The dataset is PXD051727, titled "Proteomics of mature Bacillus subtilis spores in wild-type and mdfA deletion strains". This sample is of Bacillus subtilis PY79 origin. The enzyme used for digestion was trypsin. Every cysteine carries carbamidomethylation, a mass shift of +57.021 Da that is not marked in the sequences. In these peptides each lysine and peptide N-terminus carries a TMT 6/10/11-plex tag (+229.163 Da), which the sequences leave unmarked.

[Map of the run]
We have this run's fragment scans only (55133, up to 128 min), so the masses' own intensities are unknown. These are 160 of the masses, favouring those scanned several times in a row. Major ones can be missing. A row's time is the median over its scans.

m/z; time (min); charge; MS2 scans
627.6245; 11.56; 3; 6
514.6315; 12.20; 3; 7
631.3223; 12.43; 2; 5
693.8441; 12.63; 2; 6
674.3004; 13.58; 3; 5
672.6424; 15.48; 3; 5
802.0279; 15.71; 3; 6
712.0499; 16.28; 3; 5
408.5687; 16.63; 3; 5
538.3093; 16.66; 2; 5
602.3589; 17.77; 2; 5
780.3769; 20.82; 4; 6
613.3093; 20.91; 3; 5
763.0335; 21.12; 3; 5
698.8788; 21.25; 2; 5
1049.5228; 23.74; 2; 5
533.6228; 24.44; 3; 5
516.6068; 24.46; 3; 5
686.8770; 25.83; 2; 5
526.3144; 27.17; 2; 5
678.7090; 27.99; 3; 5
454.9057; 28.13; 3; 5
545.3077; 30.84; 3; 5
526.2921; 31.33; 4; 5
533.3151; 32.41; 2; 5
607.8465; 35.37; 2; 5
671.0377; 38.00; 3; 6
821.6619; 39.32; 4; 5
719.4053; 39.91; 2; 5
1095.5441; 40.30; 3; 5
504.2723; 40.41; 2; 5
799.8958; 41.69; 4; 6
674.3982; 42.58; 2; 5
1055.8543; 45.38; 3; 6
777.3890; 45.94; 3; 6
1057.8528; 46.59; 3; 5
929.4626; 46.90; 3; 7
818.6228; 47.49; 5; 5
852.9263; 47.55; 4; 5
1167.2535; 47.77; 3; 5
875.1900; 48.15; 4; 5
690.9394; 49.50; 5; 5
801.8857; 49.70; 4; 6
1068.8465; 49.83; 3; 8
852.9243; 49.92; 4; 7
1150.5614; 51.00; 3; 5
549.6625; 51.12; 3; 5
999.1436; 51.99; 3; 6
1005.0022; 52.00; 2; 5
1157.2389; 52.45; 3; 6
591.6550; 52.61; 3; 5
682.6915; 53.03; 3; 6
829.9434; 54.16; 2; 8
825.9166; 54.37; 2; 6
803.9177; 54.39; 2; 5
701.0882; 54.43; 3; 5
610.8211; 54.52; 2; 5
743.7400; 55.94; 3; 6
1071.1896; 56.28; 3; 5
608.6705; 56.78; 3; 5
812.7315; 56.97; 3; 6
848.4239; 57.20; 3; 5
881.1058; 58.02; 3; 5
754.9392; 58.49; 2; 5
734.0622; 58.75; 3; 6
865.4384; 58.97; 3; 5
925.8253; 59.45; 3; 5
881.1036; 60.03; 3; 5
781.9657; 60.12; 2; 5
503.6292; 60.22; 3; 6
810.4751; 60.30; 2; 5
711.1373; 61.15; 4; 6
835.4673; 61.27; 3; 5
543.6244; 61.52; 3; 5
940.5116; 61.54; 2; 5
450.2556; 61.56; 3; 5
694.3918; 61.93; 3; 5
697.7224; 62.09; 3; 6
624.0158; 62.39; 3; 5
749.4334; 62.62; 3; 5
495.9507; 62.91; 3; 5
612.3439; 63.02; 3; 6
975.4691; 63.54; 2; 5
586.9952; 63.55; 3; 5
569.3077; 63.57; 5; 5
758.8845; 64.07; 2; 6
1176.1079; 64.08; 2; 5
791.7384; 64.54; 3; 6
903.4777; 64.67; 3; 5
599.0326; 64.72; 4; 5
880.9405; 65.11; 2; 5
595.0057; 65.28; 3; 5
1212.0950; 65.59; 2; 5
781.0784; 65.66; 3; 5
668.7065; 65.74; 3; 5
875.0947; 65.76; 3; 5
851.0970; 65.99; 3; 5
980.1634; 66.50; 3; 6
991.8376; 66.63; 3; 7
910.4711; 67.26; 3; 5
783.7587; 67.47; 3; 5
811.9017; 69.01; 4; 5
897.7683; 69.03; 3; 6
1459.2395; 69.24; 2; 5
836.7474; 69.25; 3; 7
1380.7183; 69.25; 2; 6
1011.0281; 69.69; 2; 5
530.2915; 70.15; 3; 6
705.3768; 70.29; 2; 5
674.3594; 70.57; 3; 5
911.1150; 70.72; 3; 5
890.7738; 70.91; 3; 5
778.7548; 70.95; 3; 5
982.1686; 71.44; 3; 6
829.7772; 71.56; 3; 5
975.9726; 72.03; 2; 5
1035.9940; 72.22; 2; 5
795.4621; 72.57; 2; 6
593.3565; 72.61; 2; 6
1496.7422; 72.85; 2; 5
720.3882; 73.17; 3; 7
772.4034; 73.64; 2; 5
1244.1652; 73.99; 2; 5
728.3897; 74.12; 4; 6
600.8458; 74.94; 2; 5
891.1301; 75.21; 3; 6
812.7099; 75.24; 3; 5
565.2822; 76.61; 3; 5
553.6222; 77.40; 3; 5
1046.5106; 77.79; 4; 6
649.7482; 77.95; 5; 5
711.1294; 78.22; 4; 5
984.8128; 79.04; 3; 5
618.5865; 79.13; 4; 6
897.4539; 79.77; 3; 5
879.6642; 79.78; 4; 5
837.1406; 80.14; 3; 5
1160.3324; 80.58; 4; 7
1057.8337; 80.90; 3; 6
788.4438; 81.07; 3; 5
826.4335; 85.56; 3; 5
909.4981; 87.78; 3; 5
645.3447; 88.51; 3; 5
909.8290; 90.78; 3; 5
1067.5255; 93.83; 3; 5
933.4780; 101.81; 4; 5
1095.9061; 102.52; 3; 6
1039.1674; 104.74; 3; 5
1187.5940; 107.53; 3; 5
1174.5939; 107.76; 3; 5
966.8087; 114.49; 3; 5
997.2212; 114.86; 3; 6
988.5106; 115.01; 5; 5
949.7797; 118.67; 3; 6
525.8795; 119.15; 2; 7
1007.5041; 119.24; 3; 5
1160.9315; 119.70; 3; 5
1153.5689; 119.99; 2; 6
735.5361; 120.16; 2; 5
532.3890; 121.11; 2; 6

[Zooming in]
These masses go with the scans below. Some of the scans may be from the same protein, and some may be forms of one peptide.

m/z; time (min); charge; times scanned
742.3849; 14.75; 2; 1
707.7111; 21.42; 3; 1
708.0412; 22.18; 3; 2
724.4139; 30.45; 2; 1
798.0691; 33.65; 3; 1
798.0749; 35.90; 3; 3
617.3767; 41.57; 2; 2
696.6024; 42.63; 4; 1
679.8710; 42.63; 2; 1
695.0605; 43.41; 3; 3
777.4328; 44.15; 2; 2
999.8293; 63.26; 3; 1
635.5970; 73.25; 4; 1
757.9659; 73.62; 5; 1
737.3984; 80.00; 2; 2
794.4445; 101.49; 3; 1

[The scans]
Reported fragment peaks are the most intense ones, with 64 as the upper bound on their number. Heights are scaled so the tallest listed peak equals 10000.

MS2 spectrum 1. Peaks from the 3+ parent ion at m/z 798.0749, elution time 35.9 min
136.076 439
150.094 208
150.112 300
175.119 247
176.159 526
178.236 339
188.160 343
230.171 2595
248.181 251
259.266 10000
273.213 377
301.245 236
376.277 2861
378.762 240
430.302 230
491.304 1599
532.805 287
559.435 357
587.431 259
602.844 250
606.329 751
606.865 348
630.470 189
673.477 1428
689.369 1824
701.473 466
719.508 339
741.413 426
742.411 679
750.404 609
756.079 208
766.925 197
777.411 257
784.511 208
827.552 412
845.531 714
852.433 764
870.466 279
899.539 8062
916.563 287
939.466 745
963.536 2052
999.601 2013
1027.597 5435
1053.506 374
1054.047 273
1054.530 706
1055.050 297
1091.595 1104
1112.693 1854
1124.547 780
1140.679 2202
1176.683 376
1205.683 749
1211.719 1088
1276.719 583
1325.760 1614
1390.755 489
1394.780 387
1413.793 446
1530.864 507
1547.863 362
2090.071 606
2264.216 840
Ions assigned: y1 +K (376.277), y2 +D (491.304), y3 +D (606.329), b1 +K (587.431), b2 +N (701.473), b4 +M(ox)D (963.536), b5 +Q (1091.595), b6 2+ +I (602.844), y4-CH4SO (689.369), y5-CH4SO (852.433), y6-CH4SO (939.466), y7-CH4SO (1053.506), y8-CH4SO (1124.547), b3-CH4SO (784.511), b4-CH4SO (899.539), b5-CH4SO (1027.597), b6-CH4SO (1140.679), b7-CH4SO (1211.719), b8-CH4SO (1325.760), a1 (559.435), a2 (673.477), immonium Y (136.076), intact tag (230.171)
Candidate: KNM(ox)DQIANSYM(ox)DDK - very high

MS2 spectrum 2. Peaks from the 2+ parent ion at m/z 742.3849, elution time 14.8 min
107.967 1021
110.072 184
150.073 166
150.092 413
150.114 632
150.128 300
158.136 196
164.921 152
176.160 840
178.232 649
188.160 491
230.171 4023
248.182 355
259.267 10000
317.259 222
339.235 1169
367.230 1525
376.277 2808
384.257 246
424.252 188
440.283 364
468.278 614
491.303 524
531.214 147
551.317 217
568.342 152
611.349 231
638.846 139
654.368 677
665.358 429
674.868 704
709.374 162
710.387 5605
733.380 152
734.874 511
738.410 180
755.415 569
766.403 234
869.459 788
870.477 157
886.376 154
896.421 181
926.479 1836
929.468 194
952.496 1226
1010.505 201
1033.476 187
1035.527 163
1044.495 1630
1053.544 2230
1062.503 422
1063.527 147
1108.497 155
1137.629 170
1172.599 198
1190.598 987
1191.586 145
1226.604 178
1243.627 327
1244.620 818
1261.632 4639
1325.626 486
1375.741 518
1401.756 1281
Ions assigned: y1 +K (376.277), y2 +D (491.303), y3 +Y (654.368), y4 +T (755.415), y5 +N (869.459), b1 +H (367.230), b2 +T (468.278), b7 (1108.497), y6-CH4SO (952.496), y7-CH4SO (1053.544), b3-CH4SO (551.317), b4-CH4SO (665.358), b5-CH4SO (766.403), b6-CH4SO (929.468), b7-CH4SO (1044.495), a1 (339.235), a2 (440.283), p-CH4SO 2+ (710.387), p-H2O 2+ (733.380), immonium H (110.072), intact tag (230.171)
Candidate: HTM(ox)NTYDK - very high

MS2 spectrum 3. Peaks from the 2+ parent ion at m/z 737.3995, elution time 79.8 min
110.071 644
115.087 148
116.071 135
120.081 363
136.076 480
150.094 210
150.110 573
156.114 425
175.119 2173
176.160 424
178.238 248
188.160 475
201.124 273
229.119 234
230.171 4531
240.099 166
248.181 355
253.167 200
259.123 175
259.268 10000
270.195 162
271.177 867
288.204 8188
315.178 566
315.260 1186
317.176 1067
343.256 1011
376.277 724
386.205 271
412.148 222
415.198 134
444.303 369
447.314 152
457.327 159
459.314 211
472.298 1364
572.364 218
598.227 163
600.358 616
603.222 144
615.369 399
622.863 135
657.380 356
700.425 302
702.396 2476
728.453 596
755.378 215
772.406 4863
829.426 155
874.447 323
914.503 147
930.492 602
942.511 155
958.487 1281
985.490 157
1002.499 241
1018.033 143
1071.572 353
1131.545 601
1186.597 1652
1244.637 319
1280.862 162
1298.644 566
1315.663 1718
Ions assigned: y1 +R (175.119), y2 +L (288.204), y5 +WID (702.396), y7 +GD (874.447), y8 +Q (1002.499), y9 +E (1131.545), b1 +I (343.256), b2 +E (472.298), b3 +Q (600.358), b4 +G (657.380), b5 +D (772.406), b6 +W (958.487), b7 +I (1071.572), b8 +D (1186.597), y2-H2O (270.195), y2-NH3 (271.177), y3-NH3 (386.205), b5-NH3 (755.378), a1 (315.260), a2 (444.303), a3 (572.364), a6 (930.492), int. ID-CO (201.124), int. ID (229.119), int. DWI (415.198), intact tag (230.171)
Candidate: IEQGDWIDLR - very high

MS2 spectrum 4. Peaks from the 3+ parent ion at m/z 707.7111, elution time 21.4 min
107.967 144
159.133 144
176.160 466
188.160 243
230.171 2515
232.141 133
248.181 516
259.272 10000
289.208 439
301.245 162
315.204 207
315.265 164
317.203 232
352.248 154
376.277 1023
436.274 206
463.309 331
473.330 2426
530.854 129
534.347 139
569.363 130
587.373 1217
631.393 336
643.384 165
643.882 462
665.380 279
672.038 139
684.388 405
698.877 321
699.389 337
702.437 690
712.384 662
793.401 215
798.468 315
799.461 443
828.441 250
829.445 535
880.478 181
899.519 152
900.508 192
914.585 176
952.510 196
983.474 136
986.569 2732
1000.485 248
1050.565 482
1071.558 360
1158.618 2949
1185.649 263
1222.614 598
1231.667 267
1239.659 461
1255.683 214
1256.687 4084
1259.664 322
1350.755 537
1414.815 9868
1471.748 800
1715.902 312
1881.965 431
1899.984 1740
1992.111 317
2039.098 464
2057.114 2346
Ions assigned: y1 +K (376.277), y2 +P (473.330), y3 +N (587.373), y5 +PN (798.468), y6 +T (899.519), y8 +GD (1071.558), y11 2+ +KNN(deam) (829.445), b1 +S (317.203), b5 (1050.565), b7 +GD (1222.614), y3-H2O (569.363), y4-NH3 (684.388), b5-CH4SO (986.569), b7-CH4SO (1158.618), b8-CH4SO (1259.664), a1 (289.208), intact tag (230.171)
Candidate: SM(ox)KNN(deam)GDTPNNPK - moderate; or SM(ox)KN(deam)NGDTPNNPK - very low
Too few site-determining ions to place the modification firmly.

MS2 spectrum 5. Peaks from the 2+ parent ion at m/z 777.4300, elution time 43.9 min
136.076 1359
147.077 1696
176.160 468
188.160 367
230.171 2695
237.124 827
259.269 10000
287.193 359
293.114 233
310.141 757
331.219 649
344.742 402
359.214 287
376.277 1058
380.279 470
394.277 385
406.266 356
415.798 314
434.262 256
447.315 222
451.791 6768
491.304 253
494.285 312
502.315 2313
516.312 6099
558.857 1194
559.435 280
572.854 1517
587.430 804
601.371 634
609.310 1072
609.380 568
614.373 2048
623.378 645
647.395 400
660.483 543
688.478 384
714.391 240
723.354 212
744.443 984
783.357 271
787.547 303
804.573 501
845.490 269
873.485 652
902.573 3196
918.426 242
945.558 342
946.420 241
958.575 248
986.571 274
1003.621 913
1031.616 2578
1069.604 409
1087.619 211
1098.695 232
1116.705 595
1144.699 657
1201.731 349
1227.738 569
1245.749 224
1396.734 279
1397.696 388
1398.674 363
Ions assigned: y1 +K (376.277), y2 +D (491.304), y4 +GV (647.395), y7 +NAI (945.558), b1 +T (331.219), b2 +Y (494.285), b3 +N(deam) (609.310), b4 +N (723.354), immonium Y (136.076), intact tag (230.171)
Candidate: TYN(deam)NAIGVDK - moderate

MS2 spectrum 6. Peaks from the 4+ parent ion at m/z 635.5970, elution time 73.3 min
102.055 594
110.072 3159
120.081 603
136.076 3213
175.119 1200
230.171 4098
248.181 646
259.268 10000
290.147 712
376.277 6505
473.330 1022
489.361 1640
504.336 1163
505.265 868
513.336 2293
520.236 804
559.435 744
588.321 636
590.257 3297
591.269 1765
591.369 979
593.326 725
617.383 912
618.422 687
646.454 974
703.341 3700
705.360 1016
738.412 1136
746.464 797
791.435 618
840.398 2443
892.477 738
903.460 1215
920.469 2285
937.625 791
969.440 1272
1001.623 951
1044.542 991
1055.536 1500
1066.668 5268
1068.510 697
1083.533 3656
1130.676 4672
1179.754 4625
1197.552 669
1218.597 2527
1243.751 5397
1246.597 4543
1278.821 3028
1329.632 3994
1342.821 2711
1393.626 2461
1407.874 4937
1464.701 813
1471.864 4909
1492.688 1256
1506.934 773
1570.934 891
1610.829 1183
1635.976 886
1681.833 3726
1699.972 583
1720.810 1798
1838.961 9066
Ions assigned: y1 +R (175.119), y2 +D (290.147), y5 +GNE (590.257), y6 +L (703.341), y7 +H (840.398), y8 +E (969.440), y9 +V (1068.510), y10 +E (1197.552), y12 2+ +LV (705.360), y16 2+ (903.460), b5 (1001.623), b6 +E (1130.676), b7 +L (1243.751), b8 +V (1342.821), b9 +E (1471.864), b10 +V (1570.934), b11 +E (1699.972), b5-CH4SO (937.625), b6-CH4SO (1066.668), b7-CH4SO (1179.754), b8-CH4SO (1278.821), b9-CH4SO (1407.874), b10-CH4SO (1506.934), b11-CH4SO (1635.976), a1 (559.435), immonium E (102.055), immonium H (110.072), intact tag (230.171)
Candidate: KM(ox)PAVELVEVEHLGNEDR - very high
Probable second peptide in the scan: RFEEEYYM(ox)YLDQNHK (4+, m/z 635.56): y1 (376.277), y2 (513.336), b5 (920.469), b6 (1083.533), b7 (1246.597), b8 (1393.626)

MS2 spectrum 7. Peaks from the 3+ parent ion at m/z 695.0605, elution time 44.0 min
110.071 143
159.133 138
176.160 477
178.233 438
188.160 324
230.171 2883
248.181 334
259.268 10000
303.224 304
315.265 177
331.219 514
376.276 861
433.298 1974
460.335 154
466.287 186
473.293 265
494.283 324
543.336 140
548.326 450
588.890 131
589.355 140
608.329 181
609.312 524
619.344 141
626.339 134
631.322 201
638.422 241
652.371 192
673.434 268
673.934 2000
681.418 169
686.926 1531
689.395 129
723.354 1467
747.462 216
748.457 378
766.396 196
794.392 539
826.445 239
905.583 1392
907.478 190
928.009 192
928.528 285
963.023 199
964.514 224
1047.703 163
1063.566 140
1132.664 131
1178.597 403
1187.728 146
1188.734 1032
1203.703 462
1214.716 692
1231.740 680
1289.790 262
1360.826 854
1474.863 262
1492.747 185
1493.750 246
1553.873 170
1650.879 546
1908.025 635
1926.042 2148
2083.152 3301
Ions assigned: y1 +K (376.276), y2 +G (433.298), y3 +N(deam) (548.326), y4 +K (905.583), y8 (1289.790), y9 +A (1360.826), y10 +N (1474.863), b1 +T (331.219), b2 +Y (494.283), b3 +N(deam) (609.312), b4 +N (723.354), b5 +A (794.392), b6 +I (907.478), b8 +GV (1063.566), b9 +D (1178.597), b11 +KN(deam) (1650.879), a1 (303.224), a2 (466.287), a5 (766.396), intact tag (230.171)
Candidate: TYN(deam)NAIGVDKN(deam)GK - moderate; or TYNN(deam)AIGVDKN(deam)GK - very low
Too few site-determining ions to place the modification firmly.

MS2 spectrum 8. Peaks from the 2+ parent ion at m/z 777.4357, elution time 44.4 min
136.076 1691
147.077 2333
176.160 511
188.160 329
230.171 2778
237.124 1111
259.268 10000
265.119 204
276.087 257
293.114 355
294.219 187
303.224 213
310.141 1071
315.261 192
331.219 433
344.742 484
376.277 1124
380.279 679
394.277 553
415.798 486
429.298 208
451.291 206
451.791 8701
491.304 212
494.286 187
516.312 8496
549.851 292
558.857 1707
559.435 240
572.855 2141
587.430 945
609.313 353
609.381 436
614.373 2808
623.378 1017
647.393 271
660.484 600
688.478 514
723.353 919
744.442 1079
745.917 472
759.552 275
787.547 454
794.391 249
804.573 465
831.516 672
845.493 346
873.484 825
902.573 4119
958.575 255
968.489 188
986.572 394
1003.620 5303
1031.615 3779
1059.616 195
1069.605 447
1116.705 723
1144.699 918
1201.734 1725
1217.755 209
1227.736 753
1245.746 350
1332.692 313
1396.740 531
Ions assigned: y1 +K (376.277), y2 +D (491.304), y4 +GV (647.393), y6 +AI (831.516), b1 +T (331.219), b2 +Y (494.286), b3 +N(deam) (609.313), b4 +N (723.353), b5 +A (794.391), a1 (303.224), immonium Y (136.076), intact tag (230.171)
Candidate: TYN(deam)NAIGVDK - low; or TYNN(deam)AIGVDK - very low
Too few site-determining ions to place the modification firmly.

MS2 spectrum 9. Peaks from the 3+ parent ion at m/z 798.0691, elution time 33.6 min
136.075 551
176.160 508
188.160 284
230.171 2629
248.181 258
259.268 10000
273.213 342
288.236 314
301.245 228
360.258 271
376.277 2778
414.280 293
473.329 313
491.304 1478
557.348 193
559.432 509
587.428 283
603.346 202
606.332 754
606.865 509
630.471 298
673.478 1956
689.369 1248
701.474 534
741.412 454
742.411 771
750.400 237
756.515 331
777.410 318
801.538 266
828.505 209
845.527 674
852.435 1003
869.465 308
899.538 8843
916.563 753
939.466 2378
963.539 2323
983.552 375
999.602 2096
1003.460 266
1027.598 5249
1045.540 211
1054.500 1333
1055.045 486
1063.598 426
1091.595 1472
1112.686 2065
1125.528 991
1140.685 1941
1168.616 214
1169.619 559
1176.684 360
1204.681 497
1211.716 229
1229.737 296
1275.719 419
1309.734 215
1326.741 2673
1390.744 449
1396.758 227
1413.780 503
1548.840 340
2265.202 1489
The same precursor as scan 1, but 2 min earlier. The peaks in common include scan 1's b1, b2, b4, b5, y1, y2 and y3.
Ions assigned: y1 +K (376.277), y2 +D (491.304), y3 +D (606.332), y6 +SYM(ox) (1003.460), b1 +K (587.428), b2 +N (701.474), b4 +M(ox)D (963.539), b5 +Q (1091.595), b6 +I (1204.681), b7 +A (1275.719), y4-CH4SO (689.369), y5-CH4SO (852.435), y6-CH4SO (939.466), b4-CH4SO (899.538), b5-CH4SO (1027.598), b6-CH4SO (1140.685), b7-CH4SO (1211.716), a1 (559.432), a2 (673.478), a5 (1063.598), a6 (1176.684), immonium Y (136.075), intact tag (230.171)
Candidate: KNM(ox)DQIANSYM(ox)DDK - high

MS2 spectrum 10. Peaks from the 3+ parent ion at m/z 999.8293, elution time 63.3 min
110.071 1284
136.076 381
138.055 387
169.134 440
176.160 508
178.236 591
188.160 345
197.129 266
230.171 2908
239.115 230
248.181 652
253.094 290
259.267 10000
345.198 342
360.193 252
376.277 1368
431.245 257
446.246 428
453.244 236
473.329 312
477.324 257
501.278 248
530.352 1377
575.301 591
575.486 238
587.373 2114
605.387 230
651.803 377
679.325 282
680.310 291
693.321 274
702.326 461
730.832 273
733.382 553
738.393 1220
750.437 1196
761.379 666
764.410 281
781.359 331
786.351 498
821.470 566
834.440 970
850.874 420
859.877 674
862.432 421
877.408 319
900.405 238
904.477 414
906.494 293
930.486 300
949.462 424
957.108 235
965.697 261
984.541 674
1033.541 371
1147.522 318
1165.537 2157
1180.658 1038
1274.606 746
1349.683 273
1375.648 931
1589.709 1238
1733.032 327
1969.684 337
Ions assigned: y1 +K (376.277), y3 +PG (530.352), y4 +G (587.373), y5 +Y (750.437), y6 +A (821.470), y7 +Y (984.541), y9 +PV (1180.658), b2 +SN (431.245), b4 +SG (575.301), b5 +W (761.379), b6 +T (862.432), b7 +S (949.462), b9 +TD (1165.537), b10 2+ +H (651.803), b11 2+ +T (702.326), b12 2+ +G (730.832), b13 +E (1589.709), b14 2+ +E (859.877), b9-H2O (1147.522), b11-H2O 2+ (693.321), b13-H2O 2+ (786.351), b14-H2O 2+ (850.874), b15-H2O 2+ (900.405), a5 (733.382), int. VP-CO (169.134), int. VP (197.129), int. HT (239.115), int. DH (253.094), int. PVY (360.193), immonium H (110.071), immonium Y (136.076), intact tag (230.171)
Candidate: SNSGWTSTDHTGEEVPVYAYGPGK - very high

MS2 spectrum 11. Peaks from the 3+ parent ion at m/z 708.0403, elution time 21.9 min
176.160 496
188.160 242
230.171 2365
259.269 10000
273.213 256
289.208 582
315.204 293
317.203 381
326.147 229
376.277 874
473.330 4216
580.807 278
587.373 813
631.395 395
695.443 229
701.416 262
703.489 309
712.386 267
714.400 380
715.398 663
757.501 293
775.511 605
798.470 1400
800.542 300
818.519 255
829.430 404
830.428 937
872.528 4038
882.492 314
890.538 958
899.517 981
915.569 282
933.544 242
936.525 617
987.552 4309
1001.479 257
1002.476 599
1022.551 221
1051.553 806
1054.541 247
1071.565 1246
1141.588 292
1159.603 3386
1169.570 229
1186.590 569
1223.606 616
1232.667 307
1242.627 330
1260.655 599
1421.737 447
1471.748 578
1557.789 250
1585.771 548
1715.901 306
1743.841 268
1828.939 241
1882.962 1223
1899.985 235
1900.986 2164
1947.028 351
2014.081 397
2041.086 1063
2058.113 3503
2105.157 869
Ions assigned: y1 +K (376.277), y2 +P (473.330), y3 +N (587.373), y4 +N (701.416), y5 +P (798.470), y6 +T (899.517), y8 +GD (1071.565), y9 +N(deam) (1186.590), b1 +S (317.203), b4 +M(ox)KN(deam) (936.525), b5 +N(deam) (1051.553), b7 +GD (1223.606), y6-NH3 (882.492), y8-NH3 (1054.541), y9-NH3 (1169.570), b3-CH4SO (757.501), b4-CH4SO (872.528), b5-CH4SO (987.552), b7-CH4SO (1159.603), b8-CH4SO (1260.655), b10-CH4SO (1471.748), a1 (289.208), int. PNN (326.147), intact tag (230.171)
Candidate: SM(ox)KN(deam)N(deam)GDTPNNPK - very high

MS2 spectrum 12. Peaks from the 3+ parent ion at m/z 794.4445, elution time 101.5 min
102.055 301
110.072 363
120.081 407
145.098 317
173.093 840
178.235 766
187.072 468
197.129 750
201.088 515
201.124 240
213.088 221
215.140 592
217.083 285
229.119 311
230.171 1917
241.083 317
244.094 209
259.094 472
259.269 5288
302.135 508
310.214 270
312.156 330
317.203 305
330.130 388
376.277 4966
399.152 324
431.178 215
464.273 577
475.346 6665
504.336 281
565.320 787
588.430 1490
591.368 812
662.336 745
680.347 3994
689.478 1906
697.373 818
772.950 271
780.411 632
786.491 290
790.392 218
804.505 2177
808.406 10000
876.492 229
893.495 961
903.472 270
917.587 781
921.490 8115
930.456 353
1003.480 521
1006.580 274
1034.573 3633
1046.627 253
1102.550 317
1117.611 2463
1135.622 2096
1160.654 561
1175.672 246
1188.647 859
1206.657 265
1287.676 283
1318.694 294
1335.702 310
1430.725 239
Ions assigned: y1 +K (376.277), y2 +V (475.346), y3 +L (588.430), y4 +T (689.478), y5 +D (804.505), y6 +I (917.587), y7 +E (1046.627), y8 +E (1175.672), b1 +S (317.203), b2 +F (464.273), b3 +T (565.320), b4 +D (680.347), b5 +Q (808.406), b6 +L (921.490), b7 +L (1034.573), b8 +T (1135.622), b9 +A (1206.657), b10 +E (1335.702), y5-H2O (786.491), b4-H2O (662.336), b5-H2O (790.392), b6-H2O (903.472), b8-H2O (1117.611), b9-H2O (1188.647), a5 (780.411), a6 (893.495), a7 (1006.580), int. TA-CO (145.098), int. TA (173.093), int. LT-H2O (197.129), int. AE (201.088), int. ID-CO (201.124), int. LT (215.140), int. TD (217.083), int. ID (229.119), int. EE-H2O (241.083), int. DQ (244.094), int. EE (259.094), int. TAE (302.135), int. AEE (330.130), int. TAEE (431.178), immonium E (102.055), immonium F (120.081), intact tag (230.171)
Candidate: SFTDQLLTAEEIDTLVK - very high

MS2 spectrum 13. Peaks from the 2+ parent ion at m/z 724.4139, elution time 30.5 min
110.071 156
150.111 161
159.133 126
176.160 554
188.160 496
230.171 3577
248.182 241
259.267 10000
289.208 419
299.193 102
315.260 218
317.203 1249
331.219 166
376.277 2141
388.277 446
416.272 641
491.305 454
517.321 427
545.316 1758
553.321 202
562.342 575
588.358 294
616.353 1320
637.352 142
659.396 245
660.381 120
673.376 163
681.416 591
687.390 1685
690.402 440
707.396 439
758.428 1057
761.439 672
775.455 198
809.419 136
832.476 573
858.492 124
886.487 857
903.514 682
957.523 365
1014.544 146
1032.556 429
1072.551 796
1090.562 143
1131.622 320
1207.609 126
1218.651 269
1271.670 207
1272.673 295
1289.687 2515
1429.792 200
Ions assigned: y1 +K (376.277), y2 +D (491.305), y3 +A (562.342), y4 +Q (690.402), y5 +A (761.439), y6 +A (832.476), y7 +A (903.514), y8 +E (1032.556), y9 +V (1131.622), b1 +S (317.203), b2 +V (416.272), b3 +E (545.316), b4 +A (616.353), b5 +A (687.390), b6 +A (758.428), b7 +Q (886.487), b8 +A (957.523), b9 +D (1072.551), y4-NH3 (673.376), y8-H2O (1014.544), a1 (289.208), a2 (388.277), a3 (517.321), a4 (588.358), a5 (659.396), a7 (858.492), intact tag (230.171)
Candidate: SVEAAAQADK - very high

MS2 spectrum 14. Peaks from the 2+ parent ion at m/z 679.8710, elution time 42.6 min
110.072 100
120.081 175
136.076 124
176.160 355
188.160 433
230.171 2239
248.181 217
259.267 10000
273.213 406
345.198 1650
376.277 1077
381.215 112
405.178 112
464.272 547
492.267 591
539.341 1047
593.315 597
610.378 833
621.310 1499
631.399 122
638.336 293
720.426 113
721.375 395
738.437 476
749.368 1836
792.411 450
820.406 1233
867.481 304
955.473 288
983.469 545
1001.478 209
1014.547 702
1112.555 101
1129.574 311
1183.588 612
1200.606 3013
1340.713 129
Ions assigned: y1 +K (376.277), y2 +Y (539.341), y3 +A (610.378), y4 +Q (738.437), y5 +E (867.481), y6 +F (1014.547), b1 +D (345.198), b2 +F (492.267), b3 +E (621.310), b4 +Q (749.368), b5 +A (820.406), b6 +Y (983.469), y4-H2O (720.426), a2 (464.272), a3 (593.315), a4 (721.375), a5 (792.411), a6 (955.473), int. FEQ (405.178), immonium F (120.081), immonium Y (136.076), intact tag (230.171)
Candidate: DFEQAYK - very high

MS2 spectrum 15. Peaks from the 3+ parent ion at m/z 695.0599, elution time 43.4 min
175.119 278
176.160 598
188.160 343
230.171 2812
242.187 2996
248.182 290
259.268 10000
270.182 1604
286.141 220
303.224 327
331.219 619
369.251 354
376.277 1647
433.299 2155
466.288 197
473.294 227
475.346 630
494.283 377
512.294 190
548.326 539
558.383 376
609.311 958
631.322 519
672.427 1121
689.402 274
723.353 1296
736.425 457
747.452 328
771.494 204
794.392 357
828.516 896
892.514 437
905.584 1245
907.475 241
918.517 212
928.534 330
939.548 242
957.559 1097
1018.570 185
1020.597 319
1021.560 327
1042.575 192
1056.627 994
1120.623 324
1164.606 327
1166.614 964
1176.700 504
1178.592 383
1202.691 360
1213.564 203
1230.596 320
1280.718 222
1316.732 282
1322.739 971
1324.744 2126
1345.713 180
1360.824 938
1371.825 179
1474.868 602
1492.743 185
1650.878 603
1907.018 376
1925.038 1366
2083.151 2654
Ions assigned: y1 +K (376.277), y2 +G (433.299), y3 +N(deam) (548.326), y4 +K (905.584), y7 +GVD (1176.700), y9 +AI (1360.824), y10 +N (1474.868), b1 +T (331.219), b2 +Y (494.283), b3 +N(deam) (609.311), b4 +N (723.353), b5 +A (794.392), b6 +I (907.475), b9 +GVD (1178.592), b11 +KN(deam) (1650.878), a1 (303.224), a2 (466.288), int. IGV (270.182), intact tag (230.171)
Candidate: TYN(deam)NAIGVDKN(deam)GK - very high

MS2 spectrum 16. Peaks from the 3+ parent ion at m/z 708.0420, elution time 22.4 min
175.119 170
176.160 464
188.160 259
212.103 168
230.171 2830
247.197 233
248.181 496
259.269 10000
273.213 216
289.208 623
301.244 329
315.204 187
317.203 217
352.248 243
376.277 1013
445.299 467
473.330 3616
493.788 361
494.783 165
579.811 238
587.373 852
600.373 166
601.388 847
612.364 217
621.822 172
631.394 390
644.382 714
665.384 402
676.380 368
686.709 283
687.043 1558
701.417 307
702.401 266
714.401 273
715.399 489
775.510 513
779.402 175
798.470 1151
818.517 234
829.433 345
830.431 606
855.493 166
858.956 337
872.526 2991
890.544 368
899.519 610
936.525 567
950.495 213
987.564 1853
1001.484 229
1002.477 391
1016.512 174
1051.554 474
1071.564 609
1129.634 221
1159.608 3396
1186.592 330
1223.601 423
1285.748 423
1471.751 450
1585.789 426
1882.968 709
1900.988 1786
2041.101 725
The same precursor as scan 11. The peaks in common include scan 11's y1, y2, y3, y4, y5, y6, y8 and y9.
Ions assigned: y1 +K (376.277), y2 +P (473.330), y3 +N (587.373), y4 +N (701.417), y5 +P (798.470), y6 +T (899.519), y8 +GD (1071.564), y9 +N(deam) (1186.592), b1 +S (317.203), b4 +M(ox)KN(deam) (936.525), b5 +N(deam) (1051.554), b7 +GD (1223.601), b4-CH4SO (872.526), b7-CH4SO (1159.608), b10-CH4SO (1471.751), b11-CH4SO (1585.789), a1 (289.208), p-CH4SO 3+ (686.709), intact tag (230.171)
Candidate: SM(ox)KN(deam)N(deam)GDTPNNPK - very high

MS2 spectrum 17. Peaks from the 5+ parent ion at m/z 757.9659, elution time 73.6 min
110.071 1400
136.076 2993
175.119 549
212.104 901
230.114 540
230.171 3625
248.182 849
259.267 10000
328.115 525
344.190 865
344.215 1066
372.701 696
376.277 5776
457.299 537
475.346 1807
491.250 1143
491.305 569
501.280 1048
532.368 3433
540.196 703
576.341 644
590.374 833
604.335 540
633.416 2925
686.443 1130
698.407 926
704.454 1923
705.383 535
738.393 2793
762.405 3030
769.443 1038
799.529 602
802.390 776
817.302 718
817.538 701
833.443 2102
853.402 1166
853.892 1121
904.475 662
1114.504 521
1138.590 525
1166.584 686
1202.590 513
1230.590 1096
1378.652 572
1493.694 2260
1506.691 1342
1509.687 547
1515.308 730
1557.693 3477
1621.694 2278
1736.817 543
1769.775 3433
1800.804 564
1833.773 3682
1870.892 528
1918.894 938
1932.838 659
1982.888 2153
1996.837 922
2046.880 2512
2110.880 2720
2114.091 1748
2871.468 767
Ions assigned: y1 +K (376.277), y2 +V (475.346), y3 +G (532.368), y4 +T (633.416), y5 +A (704.454), y6 +L (817.538), b1 +N (344.215), b2 +L (457.299), b5 +TGM(ox) (762.405), b12 (1621.694), b14 +PD (1833.773), b15 +Y (1996.837), b16 +N (2110.880), y5-H2O (686.443), y6-H2O (799.529), b5-CH4SO (698.407), b9-CH4SO (1230.590), b12-CH4SO (1557.693), b14-CH4SO (1769.775), b15-CH4SO (1932.838), b16-CH4SO (2046.880), int. SAA-H2O (212.104), int. SAA (230.114), int. PDD (328.115), int. PDDPD (540.196), immonium H (110.071), immonium Y (136.076), intact tag (230.171)
Candidate: NLTGM(ox)M(diox)MTHPDDPDYNITDSAAAGTALATGVK - very low; or NLTGM(ox)MM(diox)THPDDPDYNITDSAAAGTALATGVK - very low
Too few site-determining ions to place the modification firmly.

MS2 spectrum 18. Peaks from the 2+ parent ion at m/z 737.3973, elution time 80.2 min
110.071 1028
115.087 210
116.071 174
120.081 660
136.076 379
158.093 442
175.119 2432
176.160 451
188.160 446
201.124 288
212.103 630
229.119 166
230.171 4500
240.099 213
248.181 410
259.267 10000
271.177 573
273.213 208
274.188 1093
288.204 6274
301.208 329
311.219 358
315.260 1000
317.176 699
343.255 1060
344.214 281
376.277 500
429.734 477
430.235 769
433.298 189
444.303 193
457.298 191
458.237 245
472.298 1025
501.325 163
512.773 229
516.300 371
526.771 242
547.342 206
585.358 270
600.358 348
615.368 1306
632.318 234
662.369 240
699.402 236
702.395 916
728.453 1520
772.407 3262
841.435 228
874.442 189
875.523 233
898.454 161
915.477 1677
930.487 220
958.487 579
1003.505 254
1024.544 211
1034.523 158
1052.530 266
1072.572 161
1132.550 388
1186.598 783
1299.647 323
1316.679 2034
The same precursor as scan 3 and at about the same time. The peaks in common include scan 3's b3, b5, b6, b8, y1, y2, y5 and y7.
Ions assigned: y1 +R (175.119), y2 +L (288.204), y5 +WID (702.395), y7 +GD (874.442), b1 +I (343.255), b2 +E (472.298), b3 +Q (600.358), b5 +GD (772.407), b6 +W (958.487), b8 +ID (1186.598), y1-NH3 (158.093), y2-NH3 (271.177), a1 (315.260), a2 (444.303), a6 (930.487), intact tag (230.171)
Candidate: IEQGDWIDLR - very high

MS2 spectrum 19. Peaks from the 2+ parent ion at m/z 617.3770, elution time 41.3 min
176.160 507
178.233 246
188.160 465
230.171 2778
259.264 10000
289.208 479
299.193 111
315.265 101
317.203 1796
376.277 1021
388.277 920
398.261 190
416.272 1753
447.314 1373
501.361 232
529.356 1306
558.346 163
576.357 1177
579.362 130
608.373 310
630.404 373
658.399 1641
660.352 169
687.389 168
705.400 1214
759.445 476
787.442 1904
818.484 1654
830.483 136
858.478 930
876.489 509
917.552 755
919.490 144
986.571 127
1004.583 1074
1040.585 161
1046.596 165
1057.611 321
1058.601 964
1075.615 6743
Ions assigned: y1 +K (376.277), y2 +A (447.314), y3 +E (576.357), y4 +E (705.400), y5 +L (818.484), y6 +V (917.552), b1 +S (317.203), b2 +V (416.272), b3 +L (529.356), b4 +E (658.399), b5 +E (787.442), b6 +A (858.478), y3-H2O (558.346), y4-H2O (687.389), b2-H2O (398.261), a1 (289.208), a2 (388.277), a3 (501.361), a4 (630.404), a5 (759.445), a6 (830.483), p-H2O 2+ (608.373), intact tag (230.171)
Candidate: SVLEEAK - very high

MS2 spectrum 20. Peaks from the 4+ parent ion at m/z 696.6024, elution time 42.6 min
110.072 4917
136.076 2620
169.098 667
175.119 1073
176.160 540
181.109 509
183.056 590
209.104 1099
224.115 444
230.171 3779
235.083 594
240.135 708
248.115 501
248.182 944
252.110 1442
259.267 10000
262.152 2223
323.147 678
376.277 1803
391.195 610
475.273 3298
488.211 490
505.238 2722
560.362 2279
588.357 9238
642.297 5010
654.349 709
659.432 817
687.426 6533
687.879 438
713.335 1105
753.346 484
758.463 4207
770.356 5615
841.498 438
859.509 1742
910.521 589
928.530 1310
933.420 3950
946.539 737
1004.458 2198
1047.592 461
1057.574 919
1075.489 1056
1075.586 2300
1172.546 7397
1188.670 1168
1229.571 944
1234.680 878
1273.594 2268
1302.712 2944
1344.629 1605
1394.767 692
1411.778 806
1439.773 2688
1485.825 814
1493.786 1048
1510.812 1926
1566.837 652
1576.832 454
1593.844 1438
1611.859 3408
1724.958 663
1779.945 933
Ions assigned: y1 +R (175.119), y2 +S (262.152), y3 +E (391.195), y4 +N (505.238), y5 +H (642.297), y6 +A (713.335), y7 +G (770.356), y8 +Y (933.420), y9 +A (1004.458), y10 +A (1075.489), y11 +P (1172.546), y12 +T (1273.594), y13 +A (1344.629), b3 +STG (475.273), b4 +L (588.357), b5 +V (687.426), b6 +A (758.463), b7 +T (859.509), b8 +S (946.539), b9 +E (1075.586), b10 +I (1188.670), b11 +N (1302.712), b12 +H (1439.773), b13 +A (1510.812), b14 +T (1611.859), b16 +PA (1779.945), y4-NH3 (488.211), b7-H2O (841.498), b8-H2O (928.530), b9-H2O (1057.574), b13-NH3 (1493.786), b14-H2O (1593.844), a4 (560.362), a5 (659.432), a9 (1047.592), a12 (1411.778), int. PA (169.098), int. HA-CO (181.109), int. HA (209.104), int. NH-CO (224.115), int. PAA (240.135), int. NH (252.110), int. NHA (323.147), immonium H (110.072), immonium Y (136.076), intact tag (230.171)
Candidate: STGLVATSEINHATPAAYGAHNESR - very high

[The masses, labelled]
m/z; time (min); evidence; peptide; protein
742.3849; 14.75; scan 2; HTM(ox)NTYDK; nfrA1
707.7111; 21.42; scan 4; SM(ox)KNN(deam)GDTPNNPK (site uncertain); phoA
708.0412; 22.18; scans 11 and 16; SM(ox)KN(deam)N(deam)GDTPNNPK; phoA
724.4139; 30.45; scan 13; SVEAAAQADK; phoA
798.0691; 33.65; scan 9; KNM(ox)DQIANSYM(ox)DDK; phoA
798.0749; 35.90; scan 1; KNM(ox)DQIANSYM(ox)DDK; phoA
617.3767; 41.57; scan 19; SVLEEAK; phoA
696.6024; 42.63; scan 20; STGLVATSEINHATPAAYGAHNESR; phoA
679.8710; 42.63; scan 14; DFEQAYK; phoA (or a close relative)
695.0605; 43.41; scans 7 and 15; TYN(deam)NAIGVDKN(deam)GK; phoA
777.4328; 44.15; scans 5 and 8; TYN(deam)NAIGVDK (uncertain); phoA, if the peptide is right
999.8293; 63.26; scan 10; SNSGWTSTDHTGEEVPVYAYGPGK; phoA
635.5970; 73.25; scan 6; KM(ox)PAVELVEVEHLGNEDR; yncF
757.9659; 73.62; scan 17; NLTGM(ox)M(diox)MTHPDDPDYNITDSAAAGTALATGVK (only a guess); phoA, if the peptide is right
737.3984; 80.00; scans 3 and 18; IEQGDWIDLR; yncF
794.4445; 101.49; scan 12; SFTDQLLTAEEIDTLVK; nfrA1

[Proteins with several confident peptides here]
- Scans 1, 4, 7, 9, 10, 11, 13, 14, 15, 16, 19 and 20: 8 peptides of Alkaline phosphatase 4 (phoA, P19406). These scans cover residues 70-82, 121-133, 137-143, 148-186, 304-310, 389-398 and 414-437 of its 461 residues. 1 of the peptides could also come from a close relative. Scans 5, 8 and 17 may belong here too.
- Scans 2 and 12: 2 peptides of FMN reductase (NADPH) (nfrA1, P39605). These scans cover residues 16-32 and 196-203 of its 249 residues.
- Scans 3, 6 and 18: 2 peptides of Deoxyuridine 5'-triphosphate nucleotidohydrolase YncF (yncF, O31801). These scans cover residues 20-29 and 118-135 of its 144 residues.